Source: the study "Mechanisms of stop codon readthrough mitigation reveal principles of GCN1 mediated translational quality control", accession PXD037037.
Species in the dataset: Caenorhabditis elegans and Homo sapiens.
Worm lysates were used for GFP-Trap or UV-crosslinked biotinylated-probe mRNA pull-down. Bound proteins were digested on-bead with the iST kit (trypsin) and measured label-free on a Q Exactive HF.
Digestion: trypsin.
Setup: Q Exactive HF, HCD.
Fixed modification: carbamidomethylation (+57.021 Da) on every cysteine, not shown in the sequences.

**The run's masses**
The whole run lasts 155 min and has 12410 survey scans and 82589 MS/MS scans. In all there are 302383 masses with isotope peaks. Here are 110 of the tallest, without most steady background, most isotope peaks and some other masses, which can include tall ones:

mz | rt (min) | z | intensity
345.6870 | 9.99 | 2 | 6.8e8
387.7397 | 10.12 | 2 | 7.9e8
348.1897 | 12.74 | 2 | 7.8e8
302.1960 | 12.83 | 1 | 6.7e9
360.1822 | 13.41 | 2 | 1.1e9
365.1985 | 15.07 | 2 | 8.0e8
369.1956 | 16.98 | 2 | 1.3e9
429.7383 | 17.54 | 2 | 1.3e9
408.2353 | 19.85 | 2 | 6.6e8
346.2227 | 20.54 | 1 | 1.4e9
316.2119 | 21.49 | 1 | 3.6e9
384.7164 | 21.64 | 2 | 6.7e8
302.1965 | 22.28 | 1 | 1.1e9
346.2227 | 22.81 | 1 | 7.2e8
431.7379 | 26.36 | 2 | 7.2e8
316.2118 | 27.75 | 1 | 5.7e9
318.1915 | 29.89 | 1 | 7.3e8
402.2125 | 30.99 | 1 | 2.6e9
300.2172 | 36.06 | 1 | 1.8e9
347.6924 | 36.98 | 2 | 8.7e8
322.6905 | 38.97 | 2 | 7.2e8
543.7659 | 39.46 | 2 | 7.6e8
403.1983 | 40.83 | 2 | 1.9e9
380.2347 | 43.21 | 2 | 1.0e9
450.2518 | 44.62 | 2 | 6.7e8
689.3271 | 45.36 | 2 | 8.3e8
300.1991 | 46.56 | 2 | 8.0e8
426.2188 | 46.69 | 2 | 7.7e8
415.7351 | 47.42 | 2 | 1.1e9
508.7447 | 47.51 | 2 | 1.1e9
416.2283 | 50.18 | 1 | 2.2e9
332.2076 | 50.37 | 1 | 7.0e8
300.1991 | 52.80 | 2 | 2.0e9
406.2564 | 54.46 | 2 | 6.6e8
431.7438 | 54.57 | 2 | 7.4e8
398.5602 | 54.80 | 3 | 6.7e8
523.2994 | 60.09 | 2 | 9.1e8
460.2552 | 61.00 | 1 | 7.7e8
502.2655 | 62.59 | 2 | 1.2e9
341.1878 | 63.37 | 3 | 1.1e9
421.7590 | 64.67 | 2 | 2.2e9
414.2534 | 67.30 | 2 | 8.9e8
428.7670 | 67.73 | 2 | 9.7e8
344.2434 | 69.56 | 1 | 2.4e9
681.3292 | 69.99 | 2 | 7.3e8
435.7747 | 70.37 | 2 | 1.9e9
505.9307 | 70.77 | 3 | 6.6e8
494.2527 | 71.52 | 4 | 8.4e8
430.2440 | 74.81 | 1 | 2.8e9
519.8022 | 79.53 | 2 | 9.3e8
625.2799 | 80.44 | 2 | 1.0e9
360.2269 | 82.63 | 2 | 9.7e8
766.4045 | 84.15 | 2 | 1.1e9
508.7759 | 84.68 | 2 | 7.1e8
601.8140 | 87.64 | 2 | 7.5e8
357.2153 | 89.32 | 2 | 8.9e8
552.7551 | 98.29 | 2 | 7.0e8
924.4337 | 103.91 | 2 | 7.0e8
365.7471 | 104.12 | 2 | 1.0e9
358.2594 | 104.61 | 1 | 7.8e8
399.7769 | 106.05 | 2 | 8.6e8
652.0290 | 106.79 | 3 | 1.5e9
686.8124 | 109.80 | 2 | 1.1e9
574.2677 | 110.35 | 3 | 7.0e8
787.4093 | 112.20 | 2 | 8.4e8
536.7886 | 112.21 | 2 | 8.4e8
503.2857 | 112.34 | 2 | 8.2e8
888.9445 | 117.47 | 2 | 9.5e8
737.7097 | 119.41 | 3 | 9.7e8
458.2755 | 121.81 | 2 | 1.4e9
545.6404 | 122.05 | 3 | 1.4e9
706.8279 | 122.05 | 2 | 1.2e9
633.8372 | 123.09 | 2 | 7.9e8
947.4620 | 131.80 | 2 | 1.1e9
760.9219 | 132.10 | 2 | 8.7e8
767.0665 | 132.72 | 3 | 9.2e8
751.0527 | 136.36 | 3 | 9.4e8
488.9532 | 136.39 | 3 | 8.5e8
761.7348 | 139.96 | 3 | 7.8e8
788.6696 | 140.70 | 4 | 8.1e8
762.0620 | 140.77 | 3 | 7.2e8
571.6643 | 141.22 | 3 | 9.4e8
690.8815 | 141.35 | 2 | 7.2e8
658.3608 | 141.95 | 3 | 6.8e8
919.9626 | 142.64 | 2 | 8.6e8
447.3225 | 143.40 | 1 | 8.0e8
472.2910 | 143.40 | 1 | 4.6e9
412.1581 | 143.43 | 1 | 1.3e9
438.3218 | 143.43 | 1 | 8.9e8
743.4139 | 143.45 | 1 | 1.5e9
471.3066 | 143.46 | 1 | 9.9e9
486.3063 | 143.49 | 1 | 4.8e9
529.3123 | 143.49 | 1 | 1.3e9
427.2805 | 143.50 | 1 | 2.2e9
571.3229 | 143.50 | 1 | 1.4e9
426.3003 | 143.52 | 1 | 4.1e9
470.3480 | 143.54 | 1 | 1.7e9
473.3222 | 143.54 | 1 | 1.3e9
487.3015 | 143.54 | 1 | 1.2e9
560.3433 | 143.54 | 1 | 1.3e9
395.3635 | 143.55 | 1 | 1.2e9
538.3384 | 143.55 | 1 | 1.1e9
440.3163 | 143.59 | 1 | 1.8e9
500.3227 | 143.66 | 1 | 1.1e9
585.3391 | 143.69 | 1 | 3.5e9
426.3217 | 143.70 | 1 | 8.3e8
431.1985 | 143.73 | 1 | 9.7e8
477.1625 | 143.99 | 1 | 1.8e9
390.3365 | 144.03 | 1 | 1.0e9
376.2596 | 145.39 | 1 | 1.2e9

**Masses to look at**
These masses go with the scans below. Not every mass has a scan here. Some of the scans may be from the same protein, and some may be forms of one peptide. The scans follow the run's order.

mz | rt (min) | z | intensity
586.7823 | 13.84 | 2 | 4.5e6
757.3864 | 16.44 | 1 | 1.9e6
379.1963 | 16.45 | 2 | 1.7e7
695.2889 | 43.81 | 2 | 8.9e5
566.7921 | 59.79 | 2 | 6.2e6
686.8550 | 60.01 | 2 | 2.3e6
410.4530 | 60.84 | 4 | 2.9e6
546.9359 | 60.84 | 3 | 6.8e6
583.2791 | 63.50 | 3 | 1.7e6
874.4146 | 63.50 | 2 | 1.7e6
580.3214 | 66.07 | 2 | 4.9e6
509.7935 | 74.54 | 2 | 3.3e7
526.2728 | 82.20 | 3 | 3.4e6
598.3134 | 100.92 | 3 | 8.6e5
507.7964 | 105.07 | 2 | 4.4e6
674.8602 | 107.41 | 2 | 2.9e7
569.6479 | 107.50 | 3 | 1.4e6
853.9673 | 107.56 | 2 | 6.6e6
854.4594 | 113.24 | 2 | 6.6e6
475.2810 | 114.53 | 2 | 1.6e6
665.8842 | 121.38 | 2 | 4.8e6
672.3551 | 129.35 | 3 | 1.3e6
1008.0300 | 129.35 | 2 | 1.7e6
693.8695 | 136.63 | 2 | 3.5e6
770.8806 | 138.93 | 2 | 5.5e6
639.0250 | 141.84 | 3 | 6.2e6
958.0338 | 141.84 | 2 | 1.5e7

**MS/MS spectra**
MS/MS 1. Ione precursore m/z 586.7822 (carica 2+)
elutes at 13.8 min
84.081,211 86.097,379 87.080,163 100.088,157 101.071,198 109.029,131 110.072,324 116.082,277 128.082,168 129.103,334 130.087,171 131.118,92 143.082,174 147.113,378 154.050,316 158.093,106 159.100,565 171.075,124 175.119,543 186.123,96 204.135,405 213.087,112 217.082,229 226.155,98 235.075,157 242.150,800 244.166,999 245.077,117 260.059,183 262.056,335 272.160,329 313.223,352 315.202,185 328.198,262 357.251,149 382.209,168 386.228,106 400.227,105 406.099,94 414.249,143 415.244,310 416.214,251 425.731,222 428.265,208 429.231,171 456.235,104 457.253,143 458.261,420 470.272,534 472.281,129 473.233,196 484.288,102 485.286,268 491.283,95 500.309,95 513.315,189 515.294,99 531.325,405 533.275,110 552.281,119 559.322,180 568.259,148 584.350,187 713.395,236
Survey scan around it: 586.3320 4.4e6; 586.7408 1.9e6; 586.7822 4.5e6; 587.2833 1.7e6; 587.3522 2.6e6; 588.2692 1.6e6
Top hit: DEQTAHSSIGK 0.90
Explained peaks: imm. K-NH3 84.081 | imm. L/I 86.097 | imm. Q 101.071 | imm. H 110.072 | y1-H2O+ 129.103 | y1-NH3+ 130.087 | y1+ 147.113 | y2-H2O+ 186.123 | y2+ 204.135 | a2+ 217.082 | b2+ 245.077 | y9-NH3++ 456.235 | y5+ 491.283

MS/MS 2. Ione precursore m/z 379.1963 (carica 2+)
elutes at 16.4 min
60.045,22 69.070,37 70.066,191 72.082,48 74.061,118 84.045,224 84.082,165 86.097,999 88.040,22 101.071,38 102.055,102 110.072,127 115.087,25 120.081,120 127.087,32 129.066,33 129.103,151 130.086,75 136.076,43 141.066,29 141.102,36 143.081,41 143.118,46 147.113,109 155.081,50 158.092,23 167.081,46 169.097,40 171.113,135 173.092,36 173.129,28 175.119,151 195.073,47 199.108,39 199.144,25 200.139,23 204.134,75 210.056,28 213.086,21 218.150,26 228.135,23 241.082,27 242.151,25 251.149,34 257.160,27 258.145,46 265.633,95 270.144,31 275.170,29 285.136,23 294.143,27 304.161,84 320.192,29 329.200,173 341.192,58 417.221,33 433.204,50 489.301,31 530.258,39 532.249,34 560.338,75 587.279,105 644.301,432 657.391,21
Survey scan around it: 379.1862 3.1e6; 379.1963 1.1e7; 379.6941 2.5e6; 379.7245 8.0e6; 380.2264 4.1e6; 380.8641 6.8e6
Top hit: IGGPEER 0.99
Explained peaks: imm. P 70.066 | imm. E-H2O 84.045 | imm. L/I 86.097 | imm. E 102.055 | internal-GP-CO 127.087 | a2+ 143.118 | internal-GP 155.081 | y1-NH3+ 158.092 | b2+ 171.113 | y1+ 175.119 | a3+ 200.139 | b3+ 228.135 | y4++ 265.633 | y5-H2O++ 285.136 | y5++ 294.143 | y2+ 304.161 | y3+ 433.204 | y4+ 530.258 | y5+ 587.279 | y6+ 644.301
Another precursor seems to contribute: TPATIQK/2 at m/z 379.72, with y1+ 147.113 | b2+ 199.108 | b3+ 270.144 | y2+ 275.170 | y4+ 489.301 | y5+ 560.338 | y6+ 657.391

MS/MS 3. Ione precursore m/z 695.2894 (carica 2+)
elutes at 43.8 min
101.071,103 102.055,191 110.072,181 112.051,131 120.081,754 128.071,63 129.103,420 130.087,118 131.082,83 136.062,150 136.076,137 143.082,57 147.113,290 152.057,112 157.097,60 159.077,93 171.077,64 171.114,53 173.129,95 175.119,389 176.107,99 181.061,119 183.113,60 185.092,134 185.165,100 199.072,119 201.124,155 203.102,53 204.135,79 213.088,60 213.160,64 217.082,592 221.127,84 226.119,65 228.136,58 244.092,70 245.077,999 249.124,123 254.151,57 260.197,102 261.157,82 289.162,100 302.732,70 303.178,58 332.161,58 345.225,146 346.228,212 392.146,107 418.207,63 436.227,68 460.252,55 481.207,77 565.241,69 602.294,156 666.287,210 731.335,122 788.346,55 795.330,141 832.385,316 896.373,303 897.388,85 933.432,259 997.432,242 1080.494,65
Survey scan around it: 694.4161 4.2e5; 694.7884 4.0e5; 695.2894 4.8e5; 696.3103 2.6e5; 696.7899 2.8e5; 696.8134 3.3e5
Top hit: DEFTTETM[Oxidation]ENR picked at isotope +1 0.99
Explained peaks: imm. E 102.055 | imm. F 120.081 | y1+ 175.119 | internal-TT-H2O 185.092 | internal-TT 203.102 | a2+ 217.082 | internal-FT-CO 221.127 | internal-EN 244.092 | b2+ 245.077 | internal-FT 249.124 | y2+ 289.162 | b3+ 392.146 | y3+ 418.207 | y4+ 565.241 | y5-CH4SO+ 602.294 | y5+ 666.287 | y6-CH4SO+ 731.335 | y6+ 795.330 | y7-CH4SO+ 832.385 | y7+ 896.373 | y8-CH4SO+ 933.432 | y8+ 997.432 | y9-CH4SO+ 1080.494

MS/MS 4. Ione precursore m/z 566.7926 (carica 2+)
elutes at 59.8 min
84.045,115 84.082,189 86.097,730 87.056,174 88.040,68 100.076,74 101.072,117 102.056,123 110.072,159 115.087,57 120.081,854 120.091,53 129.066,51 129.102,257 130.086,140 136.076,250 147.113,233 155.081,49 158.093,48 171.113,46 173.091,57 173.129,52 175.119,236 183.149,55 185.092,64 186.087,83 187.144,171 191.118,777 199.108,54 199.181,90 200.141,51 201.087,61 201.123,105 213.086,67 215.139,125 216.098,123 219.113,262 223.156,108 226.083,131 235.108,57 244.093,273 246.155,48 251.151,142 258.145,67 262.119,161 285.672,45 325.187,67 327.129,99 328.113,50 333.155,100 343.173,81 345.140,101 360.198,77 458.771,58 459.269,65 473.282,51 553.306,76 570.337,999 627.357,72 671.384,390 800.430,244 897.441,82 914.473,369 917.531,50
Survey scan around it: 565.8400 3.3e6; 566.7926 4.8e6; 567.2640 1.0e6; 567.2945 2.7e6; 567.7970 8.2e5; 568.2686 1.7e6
Top hit: AFNETPINAR 0.99
Explained peaks: imm. E-H2O 84.045 | imm. L/I 86.097 | imm. N 87.056 | imm. E 102.056 | imm. F 120.081 | y1-NH3+ 158.093 | internal-TP-CO 171.113 | y1+ 175.119 | internal-NA 186.087 | a2+ 191.118 | internal-TP 199.108 | internal-NE-CO 216.098 | b2+ 219.113 | internal-NE-H2O 226.083 | internal-NE 244.093 | y2+ 246.155 | internal-FN 262.119 | y5++ 285.672 | internal-PIN 325.187 | internal-NET-H2O 327.129 | b3+ 333.155 | y3-NH3+ 343.173 | internal-NET 345.140 | y3+ 360.198 | y4+ 473.282 | y5-NH3+ 553.306 | y5+ 570.337 | y6+ 671.384 | y7+ 800.430 | y8-NH3+ 897.441 | y8+ 914.473

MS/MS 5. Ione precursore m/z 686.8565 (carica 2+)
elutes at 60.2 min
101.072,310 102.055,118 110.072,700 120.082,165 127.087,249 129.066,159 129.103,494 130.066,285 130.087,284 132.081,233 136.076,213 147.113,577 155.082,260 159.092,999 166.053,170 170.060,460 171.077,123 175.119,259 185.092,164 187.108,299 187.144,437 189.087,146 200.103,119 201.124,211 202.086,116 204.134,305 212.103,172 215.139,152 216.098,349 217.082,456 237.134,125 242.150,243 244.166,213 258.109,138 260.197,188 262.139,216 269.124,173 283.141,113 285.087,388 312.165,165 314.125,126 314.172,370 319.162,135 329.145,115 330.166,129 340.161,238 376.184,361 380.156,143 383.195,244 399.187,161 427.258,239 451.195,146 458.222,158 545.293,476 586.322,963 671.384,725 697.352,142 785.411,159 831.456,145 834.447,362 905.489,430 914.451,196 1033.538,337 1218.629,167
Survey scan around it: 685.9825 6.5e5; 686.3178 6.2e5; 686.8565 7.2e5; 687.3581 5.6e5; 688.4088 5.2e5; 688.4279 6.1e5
Top hit: GPGGAQAYPALSQR 0.99
Explained peaks: imm. Q 101.072 | a2+ 127.087 | imm. Y 136.076 | b2+ 155.082 | y1+ 175.119 | b3+ 212.103 | b4+ 269.124 | internal-PGGA 283.141 | a5+ 312.165 | b5+ 340.161 | b6-NH3+ 451.195 | y6+ 671.384 | y7+ 834.447 | y8+ 905.489 | y9+ 1033.538 | y12+ 1218.629

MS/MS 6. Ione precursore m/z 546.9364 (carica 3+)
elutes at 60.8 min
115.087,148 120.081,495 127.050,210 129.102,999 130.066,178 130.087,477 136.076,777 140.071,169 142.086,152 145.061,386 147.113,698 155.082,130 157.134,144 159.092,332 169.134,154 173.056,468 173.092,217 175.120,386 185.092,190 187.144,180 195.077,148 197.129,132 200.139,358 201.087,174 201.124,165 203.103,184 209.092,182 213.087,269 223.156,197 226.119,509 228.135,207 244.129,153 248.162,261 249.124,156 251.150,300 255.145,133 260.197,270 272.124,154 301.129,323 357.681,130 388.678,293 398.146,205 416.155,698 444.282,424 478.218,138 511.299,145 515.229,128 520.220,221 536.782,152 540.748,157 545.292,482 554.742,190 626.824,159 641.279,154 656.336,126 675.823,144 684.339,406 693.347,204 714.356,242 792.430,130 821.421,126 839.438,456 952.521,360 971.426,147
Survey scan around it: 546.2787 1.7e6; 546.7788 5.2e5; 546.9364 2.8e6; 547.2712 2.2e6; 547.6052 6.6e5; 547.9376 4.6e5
Top hit: DGVDYHIEQANHLK 0.99
Explained peaks: y1-H2O+ 129.102 | y1-NH3+ 130.087 | imm. Y 136.076 | a2+ 145.061 | y1+ 147.113 | b2+ 173.056 | a3+ 244.129 | y2+ 260.197 | b3+ 272.124 | internal-DYH 416.155 | y4+ 511.299 | internal-VDYH 515.229 | y9-NH3++ 536.782 | y9++ 545.292 | y10++ 626.824 | y11-NH3++ 675.823 | y11++ 684.339 | y7-H2O+ 821.421 | y7+ 839.438 | y8+ 952.521

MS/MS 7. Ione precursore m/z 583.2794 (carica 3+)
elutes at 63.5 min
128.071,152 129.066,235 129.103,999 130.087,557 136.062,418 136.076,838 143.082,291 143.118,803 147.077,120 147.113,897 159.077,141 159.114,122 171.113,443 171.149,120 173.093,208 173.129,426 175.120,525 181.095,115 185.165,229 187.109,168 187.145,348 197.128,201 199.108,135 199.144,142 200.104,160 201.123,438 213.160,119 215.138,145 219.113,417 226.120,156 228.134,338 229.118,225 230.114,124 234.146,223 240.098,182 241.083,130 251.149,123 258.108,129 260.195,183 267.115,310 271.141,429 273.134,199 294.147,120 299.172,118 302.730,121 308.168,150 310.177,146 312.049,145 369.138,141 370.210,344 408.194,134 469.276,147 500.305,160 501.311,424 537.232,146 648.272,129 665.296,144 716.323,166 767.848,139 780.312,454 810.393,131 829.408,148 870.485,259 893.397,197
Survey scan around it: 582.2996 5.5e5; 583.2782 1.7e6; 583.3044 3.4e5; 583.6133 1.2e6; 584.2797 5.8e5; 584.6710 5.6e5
Top hit: AAQVVEEQIDQEM[Oxidation]NK 0.98
Explained peaks: y1-H2O+ 129.103 | y1-NH3+ 130.087 | b2+ 143.082 | y1+ 147.113 | b3+ 271.141 | internal-AQV 299.172 | b4+ 370.210 | y3+ 408.194 | b5+ 469.276 | y4+ 537.232 | y5-NH3+ 648.272 | y5+ 665.296 | y6-CH4SO+ 716.323 | y6+ 780.312 | y7-CH4SO+ 829.408 | y7+ 893.397

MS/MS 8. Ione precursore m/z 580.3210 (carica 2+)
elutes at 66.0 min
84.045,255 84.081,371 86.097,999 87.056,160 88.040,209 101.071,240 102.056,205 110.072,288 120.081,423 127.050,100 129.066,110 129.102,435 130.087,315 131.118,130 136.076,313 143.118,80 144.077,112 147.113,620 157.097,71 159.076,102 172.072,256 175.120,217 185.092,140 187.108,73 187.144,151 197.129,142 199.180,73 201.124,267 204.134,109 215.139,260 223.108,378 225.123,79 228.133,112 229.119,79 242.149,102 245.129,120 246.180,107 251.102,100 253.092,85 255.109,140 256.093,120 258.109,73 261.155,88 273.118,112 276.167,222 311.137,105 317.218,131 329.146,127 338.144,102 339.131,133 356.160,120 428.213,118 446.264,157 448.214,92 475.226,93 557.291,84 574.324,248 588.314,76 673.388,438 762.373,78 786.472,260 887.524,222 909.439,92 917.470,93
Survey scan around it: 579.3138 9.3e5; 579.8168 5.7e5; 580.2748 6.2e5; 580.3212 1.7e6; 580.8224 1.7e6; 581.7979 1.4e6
Top hit: NGTTLVQEAVK 0.99
Explained peaks: imm. E-H2O 84.045 | imm. K-NH3 84.081 | imm. L/I 86.097 | a1+ 87.056 | imm. Q 101.071 | imm. E 102.056 | y1-H2O+ 129.102 | y1-NH3+ 130.087 | a2+ 144.077 | y1+ 147.113 | b2+ 172.072 | y2+ 246.180 | b3-H2O+ 255.109 | b3-NH3+ 256.093 | b3+ 273.118 | internal-QEA-H2O 311.137 | y3+ 317.218 | internal-QEA 329.146 | b4-H2O+ 356.160 | internal-VQEA 428.213 | y4+ 446.264 | y5-NH3+ 557.291 | y5+ 574.324 | y6+ 673.388 | y7+ 786.472 | y8+ 887.524

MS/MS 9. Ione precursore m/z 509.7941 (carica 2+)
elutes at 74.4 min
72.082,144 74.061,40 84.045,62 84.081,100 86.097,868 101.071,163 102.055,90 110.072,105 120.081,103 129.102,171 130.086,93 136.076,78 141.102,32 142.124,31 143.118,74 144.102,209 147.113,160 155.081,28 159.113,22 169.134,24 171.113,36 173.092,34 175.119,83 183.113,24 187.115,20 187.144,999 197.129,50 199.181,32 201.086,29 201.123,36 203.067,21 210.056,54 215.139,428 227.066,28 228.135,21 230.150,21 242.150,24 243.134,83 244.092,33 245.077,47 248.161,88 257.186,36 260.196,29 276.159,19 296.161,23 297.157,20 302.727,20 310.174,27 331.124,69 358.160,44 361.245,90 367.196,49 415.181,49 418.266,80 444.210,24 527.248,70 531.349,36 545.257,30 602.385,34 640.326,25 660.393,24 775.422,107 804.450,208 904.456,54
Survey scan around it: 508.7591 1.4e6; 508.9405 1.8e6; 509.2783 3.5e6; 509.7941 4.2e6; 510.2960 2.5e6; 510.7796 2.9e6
Top hit: TISDQLTIK 0.99
Explained peaks: a1+ 74.061 | imm. Q-NH3 84.045 | imm. K-NH3 84.081 | imm. L/I 86.097 | imm. Q 101.071 | y1-H2O+ 129.102 | y1-NH3+ 130.086 | y1+ 147.113 | internal-IS-H2O 183.113 | a2+ 187.144 | b2-H2O+ 197.129 | internal-IS 201.123 | internal-SD 203.067 | b2+ 215.139 | internal-QL 242.150 | internal-DQ 244.092 | y2+ 260.196 | internal-SDQ 331.124 | y3+ 361.245 | internal-ISDQ 444.210 | b5-H2O+ 527.248 | b5+ 545.257 | y5+ 602.385 | b6-H2O+ 640.326 | y7+ 804.450

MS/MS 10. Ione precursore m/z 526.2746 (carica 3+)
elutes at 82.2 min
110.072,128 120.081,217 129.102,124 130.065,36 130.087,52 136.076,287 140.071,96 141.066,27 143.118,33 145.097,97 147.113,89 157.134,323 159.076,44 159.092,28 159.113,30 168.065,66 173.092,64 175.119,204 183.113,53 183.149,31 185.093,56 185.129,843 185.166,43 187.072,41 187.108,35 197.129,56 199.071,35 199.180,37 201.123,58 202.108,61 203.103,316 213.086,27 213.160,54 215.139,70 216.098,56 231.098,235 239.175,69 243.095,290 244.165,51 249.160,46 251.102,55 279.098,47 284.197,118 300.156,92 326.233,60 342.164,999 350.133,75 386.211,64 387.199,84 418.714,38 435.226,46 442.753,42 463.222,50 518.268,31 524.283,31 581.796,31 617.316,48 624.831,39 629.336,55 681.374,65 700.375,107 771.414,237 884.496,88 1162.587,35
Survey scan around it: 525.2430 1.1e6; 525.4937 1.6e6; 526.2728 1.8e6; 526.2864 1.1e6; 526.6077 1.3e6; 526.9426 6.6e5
Top hit: TEIADYIAANKPDR 0.90
Explained peaks: imm. Y 136.076 | y1+ 175.119 | a2+ 203.103 | b2-H2O+ 213.086 | b2+ 231.098 | internal-IAD 300.156 | internal-ADY 350.133 | y7++ 386.211 | y3+ 387.199 | y8++ 442.753 | internal-IADY 463.222 | y9++ 524.283 | y10++ 581.796 | y11++ 617.316 | y5+ 629.336 | y6+ 700.375 | y7+ 771.414 | y8+ 884.496 | y10+ 1162.587

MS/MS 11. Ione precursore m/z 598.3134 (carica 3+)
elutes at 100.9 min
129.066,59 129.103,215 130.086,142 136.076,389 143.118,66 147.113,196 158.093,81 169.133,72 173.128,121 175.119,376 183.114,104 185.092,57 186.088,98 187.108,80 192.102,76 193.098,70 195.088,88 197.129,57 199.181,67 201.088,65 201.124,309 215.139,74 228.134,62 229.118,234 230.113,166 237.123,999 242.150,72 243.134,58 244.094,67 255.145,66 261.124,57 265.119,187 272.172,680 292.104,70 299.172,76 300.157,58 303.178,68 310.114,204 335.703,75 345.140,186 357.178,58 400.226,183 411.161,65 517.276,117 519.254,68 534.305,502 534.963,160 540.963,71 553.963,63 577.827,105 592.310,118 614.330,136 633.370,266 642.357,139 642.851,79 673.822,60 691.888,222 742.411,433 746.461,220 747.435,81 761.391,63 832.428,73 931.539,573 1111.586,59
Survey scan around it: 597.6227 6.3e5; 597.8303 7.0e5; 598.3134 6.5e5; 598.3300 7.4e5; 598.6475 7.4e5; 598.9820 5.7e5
Top hit: DGHTVELLEERIEPR 0.99
Explained peaks: y1-NH3+ 158.093 | y1+ 175.119 | y3-H2O++ 192.102 | y2-NH3+ 255.145 | y2+ 272.172 | b3-H2O+ 292.104 | b3+ 310.114 | y5++ 335.703 | y6++ 400.226 | b4+ 411.161 | y13+++ 540.963 | y9++ 577.827 | precursor-H2O+++ 592.310 | y10++ 642.357 | y11++ 691.888 | y12++ 742.411 | b13++ 761.391
Another precursor seems to contribute: TYGQLVPYVR/2 at m/z 598.33, with b2+ 265.119 | y4+ 534.305 | y5+ 633.370 | y6+ 746.461 | y8+ 931.539

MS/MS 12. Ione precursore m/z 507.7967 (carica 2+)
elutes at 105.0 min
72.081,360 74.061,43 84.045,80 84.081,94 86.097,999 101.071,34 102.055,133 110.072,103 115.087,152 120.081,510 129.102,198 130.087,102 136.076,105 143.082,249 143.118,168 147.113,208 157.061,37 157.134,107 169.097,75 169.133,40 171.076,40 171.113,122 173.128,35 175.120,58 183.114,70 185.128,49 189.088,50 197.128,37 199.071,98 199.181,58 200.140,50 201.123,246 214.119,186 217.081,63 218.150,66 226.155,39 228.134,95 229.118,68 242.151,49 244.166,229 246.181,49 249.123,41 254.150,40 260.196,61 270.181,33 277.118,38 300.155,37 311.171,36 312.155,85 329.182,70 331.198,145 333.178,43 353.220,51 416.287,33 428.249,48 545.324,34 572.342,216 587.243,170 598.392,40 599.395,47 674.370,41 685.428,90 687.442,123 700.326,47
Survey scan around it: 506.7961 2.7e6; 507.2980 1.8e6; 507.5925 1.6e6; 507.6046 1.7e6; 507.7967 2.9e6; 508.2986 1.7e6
Top hit: ESLLGAISPK 0.99
Explained peaks: imm. E-H2O 84.045 | imm. K-NH3 84.081 | imm. L/I 86.097 | a1+ 102.055 | y1-H2O+ 129.102 | y1-NH3+ 130.087 | y1+ 147.113 | a2+ 189.088 | b2-H2O+ 199.071 | b2+ 217.081 | y2-H2O+ 226.155 | internal-LGA 242.151 | y2+ 244.166 | b3-H2O+ 312.155 | internal-GAIS 329.182 | y3+ 331.198 | y6+ 572.342 | y7+ 685.428

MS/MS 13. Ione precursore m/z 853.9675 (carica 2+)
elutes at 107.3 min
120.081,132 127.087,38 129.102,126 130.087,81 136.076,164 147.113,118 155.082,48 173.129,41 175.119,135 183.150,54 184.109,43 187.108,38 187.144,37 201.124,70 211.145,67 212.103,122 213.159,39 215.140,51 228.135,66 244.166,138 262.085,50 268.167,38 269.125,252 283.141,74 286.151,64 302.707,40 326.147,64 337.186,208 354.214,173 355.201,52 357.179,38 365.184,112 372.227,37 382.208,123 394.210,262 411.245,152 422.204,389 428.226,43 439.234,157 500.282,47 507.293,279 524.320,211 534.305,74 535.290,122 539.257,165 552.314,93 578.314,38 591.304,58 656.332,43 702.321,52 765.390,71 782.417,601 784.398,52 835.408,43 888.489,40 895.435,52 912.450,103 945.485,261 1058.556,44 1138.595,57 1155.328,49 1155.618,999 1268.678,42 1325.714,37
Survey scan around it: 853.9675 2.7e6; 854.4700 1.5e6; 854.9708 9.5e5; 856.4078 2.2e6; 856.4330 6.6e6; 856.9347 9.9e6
Top hit: IGPNGLPIYPGQQQPK 0.99
Explained peaks: internal-GP-CO 127.087 | y1-H2O+ 129.102 | y1-NH3+ 130.087 | imm. Y 136.076 | y1+ 147.113 | internal-GP 155.082 | internal-LP-CO 183.150 | internal-PN-CO 184.109 | internal-LP 211.145 | internal-PN 212.103 | y2+ 244.166 | b3+ 268.167 | internal-GPN 269.125 | internal-PGQ 283.141 | internal-GPNG 326.147 | y3-H2O+ 354.214 | y3-NH3+ 355.201 | b4-NH3+ 365.184 | y3+ 372.227 | b4+ 382.208 | b5-NH3+ 422.204 | b5+ 439.234 | y4+ 500.282 | a6+ 524.320 | b6-H2O+ 534.305 | b6-NH3+ 535.290 | internal-PGQQQ 539.257 | b6+ 552.314 | y10++ 578.314 | y7-NH3+ 765.390 | y7+ 782.417 | y8+ 945.485 | y9+ 1058.556 | y10-NH3+ 1138.595 | y10+ 1155.618 | y11+ 1268.678 | y12+ 1325.714

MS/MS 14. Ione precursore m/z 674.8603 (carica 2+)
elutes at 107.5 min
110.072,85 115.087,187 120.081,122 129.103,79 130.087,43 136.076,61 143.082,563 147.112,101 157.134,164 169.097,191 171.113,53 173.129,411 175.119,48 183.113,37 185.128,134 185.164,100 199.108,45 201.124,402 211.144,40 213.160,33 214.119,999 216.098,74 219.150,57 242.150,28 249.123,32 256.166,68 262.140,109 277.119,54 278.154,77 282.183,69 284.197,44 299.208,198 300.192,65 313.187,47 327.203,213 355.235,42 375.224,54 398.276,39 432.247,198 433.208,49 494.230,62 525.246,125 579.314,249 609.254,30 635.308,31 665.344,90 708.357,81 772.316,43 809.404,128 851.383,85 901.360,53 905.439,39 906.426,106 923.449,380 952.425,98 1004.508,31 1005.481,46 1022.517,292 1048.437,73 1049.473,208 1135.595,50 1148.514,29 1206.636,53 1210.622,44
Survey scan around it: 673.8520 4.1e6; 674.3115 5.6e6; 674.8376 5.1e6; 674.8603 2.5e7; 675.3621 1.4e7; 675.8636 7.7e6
Top hit: AAALVNTEFGLDK 0.99
Explained peaks: a2+ 115.087 | imm. F 120.081 | y1-H2O+ 129.103 | y1-NH3+ 130.087 | b2+ 143.082 | y1+ 147.112 | internal-AL-CO 157.134 | internal-GL 171.113 | internal-AL 185.128 | internal-LV-CO 185.164 | internal-LV 213.160 | b3+ 214.119 | internal-NT 216.098 | internal-EF-CO 249.123 | internal-AAL 256.166 | y2+ 262.140 | internal-EF 277.119 | internal-ALV 284.197 | a4+ 299.208 | b4+ 327.203 | internal-AALV 355.235 | y3+ 375.224 | y4+ 432.247 | internal-FGLD 433.208 | y5+ 579.314 | y6+ 708.357 | y7+ 809.404 | y8-H2O+ 905.439 | y8-NH3+ 906.426 | y8+ 923.449 | y9-H2O+ 1004.508 | y9-NH3+ 1005.481 | y9+ 1022.517 | y10+ 1135.595 | y11+ 1206.636

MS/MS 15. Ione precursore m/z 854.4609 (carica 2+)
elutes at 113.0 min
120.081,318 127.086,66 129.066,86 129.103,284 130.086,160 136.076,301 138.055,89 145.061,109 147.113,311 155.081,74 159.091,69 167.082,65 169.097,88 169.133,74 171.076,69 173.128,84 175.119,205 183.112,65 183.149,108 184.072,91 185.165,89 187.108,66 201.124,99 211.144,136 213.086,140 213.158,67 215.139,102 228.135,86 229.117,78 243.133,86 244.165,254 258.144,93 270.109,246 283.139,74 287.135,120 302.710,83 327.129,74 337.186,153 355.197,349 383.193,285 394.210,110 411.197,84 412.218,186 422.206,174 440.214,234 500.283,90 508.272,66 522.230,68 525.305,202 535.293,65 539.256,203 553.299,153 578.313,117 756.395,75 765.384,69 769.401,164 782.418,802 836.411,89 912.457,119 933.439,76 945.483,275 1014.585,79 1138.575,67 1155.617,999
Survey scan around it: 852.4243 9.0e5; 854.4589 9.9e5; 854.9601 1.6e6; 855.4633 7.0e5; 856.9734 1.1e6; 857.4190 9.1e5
Relative to scan 13, the neutral mass is about 0.99 Da heavier. Recurring here: scan 13's y1+, y2+, y4+, y7+, y8+, y10+ and y10++. Moved by the same mass: scan 13's b4+ to 383.193, b5+ to 440.214, b6+ to 553.299.
Top hit: IGPN[Deamidated]GLPIYPGQQQPK 0.98
Explained peaks: internal-GP-CO 127.086 | y1-H2O+ 129.103 | y1-NH3+ 130.086 | imm. Y 136.076 | y1+ 147.113 | internal-GP 155.081 | internal-LP-CO 183.149 | internal-LP 211.144 | internal-PN[Deamidated] 213.086 | y2+ 244.165 | internal-GPN[Deamidated] 270.109 | internal-PGQ 283.139 | internal-GPN[Deamidated]G 327.129 | y3-NH3+ 355.197 | b4+ 383.193 | internal-PGQQ 411.197 | a5+ 412.218 | b5-H2O+ 422.206 | b5+ 440.214 | y4+ 500.283 | a6+ 525.305 | b6-H2O+ 535.293 | internal-PGQQQ 539.256 | b6+ 553.299 | y10++ 578.313 | y7-NH3+ 765.384 | y14++ 769.401 | y7+ 782.418 | y8+ 945.483 | y10+ 1155.617

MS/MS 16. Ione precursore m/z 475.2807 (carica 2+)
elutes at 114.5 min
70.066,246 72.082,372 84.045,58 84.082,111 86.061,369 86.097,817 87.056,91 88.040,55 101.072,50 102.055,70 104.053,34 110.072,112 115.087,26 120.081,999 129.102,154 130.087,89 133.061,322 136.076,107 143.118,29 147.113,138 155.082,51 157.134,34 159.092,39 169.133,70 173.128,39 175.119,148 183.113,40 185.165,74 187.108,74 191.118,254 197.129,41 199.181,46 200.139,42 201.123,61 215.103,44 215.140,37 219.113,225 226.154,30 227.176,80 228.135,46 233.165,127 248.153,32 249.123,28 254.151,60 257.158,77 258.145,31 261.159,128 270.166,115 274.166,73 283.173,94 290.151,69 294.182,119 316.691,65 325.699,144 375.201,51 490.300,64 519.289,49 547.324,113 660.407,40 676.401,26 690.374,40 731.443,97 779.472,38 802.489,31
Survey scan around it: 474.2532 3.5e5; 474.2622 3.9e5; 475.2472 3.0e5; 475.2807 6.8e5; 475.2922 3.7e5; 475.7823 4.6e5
Top hit: FAALGPVFK 0.99
Explained peaks: imm. P 70.066 | imm. V 72.082 | imm. K-NH3 84.082 | imm. L/I 86.097 | imm. F 120.081 | y1-H2O+ 129.102 | y1-NH3+ 130.087 | y1+ 147.113 | internal-GP 155.082 | internal-PV-CO 169.133 | a2+ 191.118 | internal-PV 197.129 | b2+ 219.113 | internal-GPV 254.151 | y5++ 274.166 | b3+ 290.151 | y2+ 294.182 | y4+ 490.300 | y5+ 547.324 | y6+ 660.407 | y7+ 731.443 | y8+ 802.489

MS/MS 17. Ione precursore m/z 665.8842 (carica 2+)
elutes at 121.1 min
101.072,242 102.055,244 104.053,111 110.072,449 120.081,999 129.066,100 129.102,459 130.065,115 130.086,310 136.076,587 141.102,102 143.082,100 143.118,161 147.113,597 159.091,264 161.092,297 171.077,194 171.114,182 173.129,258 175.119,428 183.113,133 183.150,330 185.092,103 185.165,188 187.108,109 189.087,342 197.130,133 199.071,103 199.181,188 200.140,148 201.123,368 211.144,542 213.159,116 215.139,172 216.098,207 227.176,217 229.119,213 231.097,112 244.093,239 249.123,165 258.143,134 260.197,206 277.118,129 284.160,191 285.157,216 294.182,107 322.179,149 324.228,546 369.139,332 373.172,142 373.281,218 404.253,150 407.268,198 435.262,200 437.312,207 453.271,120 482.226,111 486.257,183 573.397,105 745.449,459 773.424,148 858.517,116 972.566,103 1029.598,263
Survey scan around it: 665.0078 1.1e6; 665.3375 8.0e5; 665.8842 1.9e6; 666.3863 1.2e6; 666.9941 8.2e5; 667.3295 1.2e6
Top hit: TSLGNIGDTVLIK 0.99
Explained peaks: y1-H2O+ 129.102 | y1-NH3+ 130.086 | y1+ 147.113 | a2+ 161.092 | b2-H2O+ 171.077 | b2+ 189.087 | internal-SLG 258.143 | y2+ 260.197 | b3-H2O+ 284.160 | internal-LGN 285.157 | internal-GDTV 373.172 | y3+ 373.281 | y5+ 573.397 | y7+ 745.449 | y9+ 972.566 | y10+ 1029.598

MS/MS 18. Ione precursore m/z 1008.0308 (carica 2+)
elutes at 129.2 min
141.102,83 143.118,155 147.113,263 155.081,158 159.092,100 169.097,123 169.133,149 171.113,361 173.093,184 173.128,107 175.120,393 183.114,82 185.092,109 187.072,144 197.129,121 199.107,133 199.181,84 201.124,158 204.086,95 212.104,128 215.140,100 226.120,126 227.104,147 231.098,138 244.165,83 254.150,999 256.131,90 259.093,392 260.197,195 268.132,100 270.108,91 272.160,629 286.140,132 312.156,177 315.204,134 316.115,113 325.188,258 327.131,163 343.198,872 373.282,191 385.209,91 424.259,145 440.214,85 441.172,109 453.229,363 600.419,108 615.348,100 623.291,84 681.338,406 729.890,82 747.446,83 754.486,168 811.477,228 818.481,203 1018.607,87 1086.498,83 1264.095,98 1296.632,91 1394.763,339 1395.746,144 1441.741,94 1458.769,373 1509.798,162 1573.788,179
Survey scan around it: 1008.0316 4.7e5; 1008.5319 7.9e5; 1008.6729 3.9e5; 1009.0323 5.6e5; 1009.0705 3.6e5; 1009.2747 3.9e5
Top hit: ATVAVDPNDNSIAM[Oxidation]NIIIK 0.99
Explained peaks: internal-VA-CO 143.118 | y1+ 147.113 | b2-H2O+ 155.081 | internal-VA 171.113 | b2+ 173.093 | internal-TV-CO 173.128 | internal-TV-H2O 183.114 | internal-TV 201.124 | internal-PN 212.104 | a3+ 244.165 | b3-H2O+ 254.150 | y2+ 260.197 | b3+ 272.160 | internal-AVD 286.140 | internal-VDP 312.156 | a4+ 315.204 | b4-H2O+ 325.188 | internal-DPN 327.131 | b4+ 343.198 | y3+ 373.282 | internal-VAVD 385.209 | b5-H2O+ 424.259 | internal-PNDN 441.172 | y5+ 600.419 | y13++ 729.890 | y6+ 747.446 | y7-CH4SO+ 754.486 | y7+ 818.481 | y9+ 1018.607 | y13-CH4SO+ 1394.763 | y13-NH3+ 1441.741 | y13+ 1458.769 | y14-CH4SO+ 1509.798 | y14+ 1573.788

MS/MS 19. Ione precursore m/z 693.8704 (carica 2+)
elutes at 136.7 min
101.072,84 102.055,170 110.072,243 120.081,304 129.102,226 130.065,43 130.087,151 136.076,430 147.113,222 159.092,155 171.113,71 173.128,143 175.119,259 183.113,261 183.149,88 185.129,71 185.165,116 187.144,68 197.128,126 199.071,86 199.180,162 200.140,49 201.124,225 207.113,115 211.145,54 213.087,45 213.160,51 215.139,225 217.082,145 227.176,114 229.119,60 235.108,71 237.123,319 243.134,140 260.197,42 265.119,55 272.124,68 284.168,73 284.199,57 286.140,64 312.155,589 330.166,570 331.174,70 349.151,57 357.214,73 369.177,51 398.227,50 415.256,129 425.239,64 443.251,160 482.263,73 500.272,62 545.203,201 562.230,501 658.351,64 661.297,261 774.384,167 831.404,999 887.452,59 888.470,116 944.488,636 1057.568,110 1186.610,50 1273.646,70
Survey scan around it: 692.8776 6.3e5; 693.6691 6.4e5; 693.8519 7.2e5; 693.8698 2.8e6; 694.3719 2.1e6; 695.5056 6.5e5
Top hit: unassigned

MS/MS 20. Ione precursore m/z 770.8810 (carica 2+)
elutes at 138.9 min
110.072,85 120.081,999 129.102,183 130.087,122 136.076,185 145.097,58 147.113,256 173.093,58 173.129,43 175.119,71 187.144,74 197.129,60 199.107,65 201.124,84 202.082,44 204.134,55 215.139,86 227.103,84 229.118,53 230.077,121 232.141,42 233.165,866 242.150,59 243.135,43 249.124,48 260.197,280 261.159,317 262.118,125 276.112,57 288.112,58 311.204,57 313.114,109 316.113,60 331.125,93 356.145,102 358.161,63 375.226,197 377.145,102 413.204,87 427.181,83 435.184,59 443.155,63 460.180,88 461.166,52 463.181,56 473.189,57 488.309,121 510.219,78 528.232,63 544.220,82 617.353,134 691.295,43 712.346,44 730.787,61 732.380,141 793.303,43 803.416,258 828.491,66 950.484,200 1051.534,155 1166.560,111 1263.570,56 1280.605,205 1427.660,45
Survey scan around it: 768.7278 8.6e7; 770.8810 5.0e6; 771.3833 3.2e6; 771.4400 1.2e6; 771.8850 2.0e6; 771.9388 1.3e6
Top hit: IFNDTFADEIDLK 0.99
Explained peaks: imm. F 120.081 | y1-H2O+ 129.102 | y1-NH3+ 130.087 | y1+ 147.113 | internal-ID-CO 201.124 | internal-ND-CO 202.082 | internal-EI-CO 215.139 | internal-ID 229.118 | internal-ND 230.077 | a2+ 233.165 | internal-EI 243.135 | internal-TF 249.124 | y2+ 260.197 | b2+ 261.159 | internal-FN 262.118 | internal-NDT-H2O 313.114 | internal-ADE 316.113 | internal-NDT 331.125 | internal-DEI 358.161 | y3+ 375.226 | internal-FND 377.145 | internal-FADE 463.181 | internal-DEID 473.189 | y4+ 488.309 | y5+ 617.353 | y6+ 732.380 | y7+ 803.416 | y8+ 950.484 | y9+ 1051.534 | y10+ 1166.560 | y11+ 1280.605 | y12+ 1427.660

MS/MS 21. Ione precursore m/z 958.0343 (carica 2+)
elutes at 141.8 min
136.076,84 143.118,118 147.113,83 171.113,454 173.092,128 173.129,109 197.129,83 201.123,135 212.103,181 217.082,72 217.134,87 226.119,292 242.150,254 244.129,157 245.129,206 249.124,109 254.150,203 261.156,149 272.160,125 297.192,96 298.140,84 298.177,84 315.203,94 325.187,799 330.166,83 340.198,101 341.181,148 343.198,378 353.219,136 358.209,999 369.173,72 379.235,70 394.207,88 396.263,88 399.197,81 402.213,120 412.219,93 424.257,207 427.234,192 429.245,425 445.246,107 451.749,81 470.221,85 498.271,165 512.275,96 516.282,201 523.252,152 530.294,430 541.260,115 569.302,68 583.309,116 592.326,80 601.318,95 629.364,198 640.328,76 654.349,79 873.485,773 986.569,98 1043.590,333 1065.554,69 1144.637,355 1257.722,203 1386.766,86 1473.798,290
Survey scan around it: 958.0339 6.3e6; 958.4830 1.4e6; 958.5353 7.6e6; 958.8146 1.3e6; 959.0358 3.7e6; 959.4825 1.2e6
Top hit: VAATVSELTGLPFVTAPNK 0.99
Explained peaks: a2+ 143.118 | y1+ 147.113 | b2+ 171.113 | internal-AT 173.092 | internal-TV-CO 173.129 | internal-TV 201.123 | internal-PN 212.103 | internal-SE 217.082 | internal-PF-CO 217.134 | b3+ 242.150 | y2-NH3+ 244.129 | internal-PF 245.129 | internal-ATV-H2O 254.150 | y2+ 261.156 | internal-ATV 272.160 | a4+ 315.203 | b4-H2O+ 325.187 | internal-SEL 330.166 | y3-H2O+ 340.198 | y3-NH3+ 341.181 | b4+ 343.198 | y3+ 358.209 | y4-NH3+ 412.219 | b5-H2O+ 424.257 | y4+ 429.245 | internal-PFVT 445.246 | internal-PFVTA 516.282 | y5+ 530.294 | y6+ 629.364 | b7-H2O+ 640.328 | y8+ 873.485 | y9+ 986.569 | y10+ 1043.590 | y11+ 1144.637 | y12+ 1257.722 | y13+ 1386.766 | y14+ 1473.798

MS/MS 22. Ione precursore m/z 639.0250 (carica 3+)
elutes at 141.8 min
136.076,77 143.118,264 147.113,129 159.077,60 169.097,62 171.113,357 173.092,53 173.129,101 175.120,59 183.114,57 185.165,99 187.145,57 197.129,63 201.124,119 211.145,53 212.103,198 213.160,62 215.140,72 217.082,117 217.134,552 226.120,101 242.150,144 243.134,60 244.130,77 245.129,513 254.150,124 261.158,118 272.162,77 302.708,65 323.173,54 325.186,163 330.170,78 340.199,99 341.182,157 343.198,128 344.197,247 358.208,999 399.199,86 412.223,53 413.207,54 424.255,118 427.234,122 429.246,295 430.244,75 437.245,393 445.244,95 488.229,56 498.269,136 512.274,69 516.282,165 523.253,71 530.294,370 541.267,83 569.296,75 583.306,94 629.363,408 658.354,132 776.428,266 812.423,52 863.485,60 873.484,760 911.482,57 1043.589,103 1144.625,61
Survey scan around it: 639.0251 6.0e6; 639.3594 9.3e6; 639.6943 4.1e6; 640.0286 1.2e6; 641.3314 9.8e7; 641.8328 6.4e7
Same neutral mass as scan 21, at another charge and at about the same time. Shared peaks include that scan's y1+, y2+, y3+, y4+, y5+, y6+, y8+ and y10+.
Top hit: VAATVSELTGLPFVTAPNK 0.99
Explained peaks: a2+ 143.118 | y1+ 147.113 | internal-TG 159.077 | internal-AP 169.097 | b2+ 171.113 | internal-AT 173.092 | internal-TV-CO 173.129 | internal-TV-H2O 183.114 | internal-LT-CO 187.145 | internal-LT-H2O 197.129 | internal-TV 201.124 | internal-LP 211.145 | internal-PN 212.103 | internal-LT 215.140 | internal-SE 217.082 | internal-PF-CO 217.134 | b3+ 242.150 | internal-EL 243.134 | y2-NH3+ 244.130 | internal-PF 245.129 | internal-ATV-H2O 254.150 | y2+ 261.158 | internal-ATV 272.162 | b4-H2O+ 325.186 | y3-H2O+ 340.199 | y3-NH3+ 341.182 | b4+ 343.198 | internal-PFV 344.197 | y3+ 358.208 | y4-NH3+ 412.223 | b5-H2O+ 424.255 | y4+ 429.246 | y8++ 437.245 | internal-PFVT 445.244 | internal-PFVTA 516.282 | y5+ 530.294 | y6+ 629.363 | y7+ 776.428 | y8+ 873.484 | b10-H2O+ 911.482 | y10+ 1043.589

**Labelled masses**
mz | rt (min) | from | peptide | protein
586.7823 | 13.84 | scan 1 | DEQTAHSSIGK | mrp-1
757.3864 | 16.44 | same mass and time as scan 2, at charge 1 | IGGPEER | fum-1
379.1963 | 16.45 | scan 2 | IGGPEER | fum-1
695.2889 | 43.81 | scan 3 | DEFTTETM[Oxidation]ENR picked at isotope +1 | txdc-9
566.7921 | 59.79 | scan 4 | AFNETPINAR | copg-1
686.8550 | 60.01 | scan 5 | GPGGAQAYPALSQR | istr-1
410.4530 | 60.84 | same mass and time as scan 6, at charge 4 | DGVDYHIEQANHLK | rfc-3
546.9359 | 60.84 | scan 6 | DGVDYHIEQANHLK | rfc-3
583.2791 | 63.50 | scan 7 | AAQVVEEQIDQEM[Oxidation]NK | txdc-9
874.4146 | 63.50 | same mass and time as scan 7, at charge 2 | AAQVVEEQIDQEM[Oxidation]NK | txdc-9
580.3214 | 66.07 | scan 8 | NGTTLVQEAVK | fum-1
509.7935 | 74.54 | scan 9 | TISDQLTIK | istr-1
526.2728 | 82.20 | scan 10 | TEIADYIAANKPDR | istr-1
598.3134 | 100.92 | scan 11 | DGHTVELLEERIEPR | nath-10
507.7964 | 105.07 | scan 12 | ESLLGAISPK | mrp-1
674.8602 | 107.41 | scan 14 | AAALVNTEFGLDK | fum-1
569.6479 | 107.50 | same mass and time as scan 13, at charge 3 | IGPNGLPIYPGQQQPK | istr-1
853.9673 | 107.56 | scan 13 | IGPNGLPIYPGQQQPK | istr-1
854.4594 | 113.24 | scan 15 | IGPN[Deamidated]GLPIYPGQQQPK | istr-1
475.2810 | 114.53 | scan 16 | FAALGPVFK | copg-1
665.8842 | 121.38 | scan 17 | TSLGNIGDTVLIK | mrps-17
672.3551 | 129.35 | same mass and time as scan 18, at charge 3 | ATVAVDPNDNSIAM[Oxidation]NIIIK | copg-1
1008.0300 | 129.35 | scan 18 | ATVAVDPNDNSIAM[Oxidation]NIIIK | copg-1
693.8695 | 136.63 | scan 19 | unknown | -
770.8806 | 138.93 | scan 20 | IFNDTFADEIDLK | mrps-17
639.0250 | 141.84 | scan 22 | VAATVSELTGLPFVTAPNK | fum-1
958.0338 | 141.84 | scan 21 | VAATVSELTGLPFVTAPNK | fum-1

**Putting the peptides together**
- Scans 1 and 12: 2 peptides of ABC-type glutathione-S-conjugate transporter (mrp-1, Q94136). These scans cover residues 918-928 and 933-942 of its 1540 residues.
- Scans 2, 8, 14, 21 and 22: 4 peptides of Probable fumarate hydratase, mitochondrial (fum-1, O17214). These scans cover residues 72-78, 93-105, 284-302 and 469-479 of its 501 residues.
- Scans 3 and 7: 2 peptides of Thioredoxin domain-containing protein 9 (txdc-9, Q11183). These scans cover residues 16-30 and 163-173 of its 208 residues.
- Scans 4, 16 and 18: 3 peptides of Probable coatomer subunit gamma (copg-1, Q22498). These scans cover residues 29-38, 617-625 and 837-855 of its 870 residues.
- Scans 5, 9, 10, 13 and 15: 4 peptides of IST1 homolog (istr-1, G5ECX8). These scans cover residues 39-52, 120-128 and 338-367 of its 445 residues.
- Scans 17 and 20: 2 peptides of Small ribosomal subunit protein uS17m (mrps-17, Q11189). These scans cover residues 63-75 and 110-122 of its 160 residues.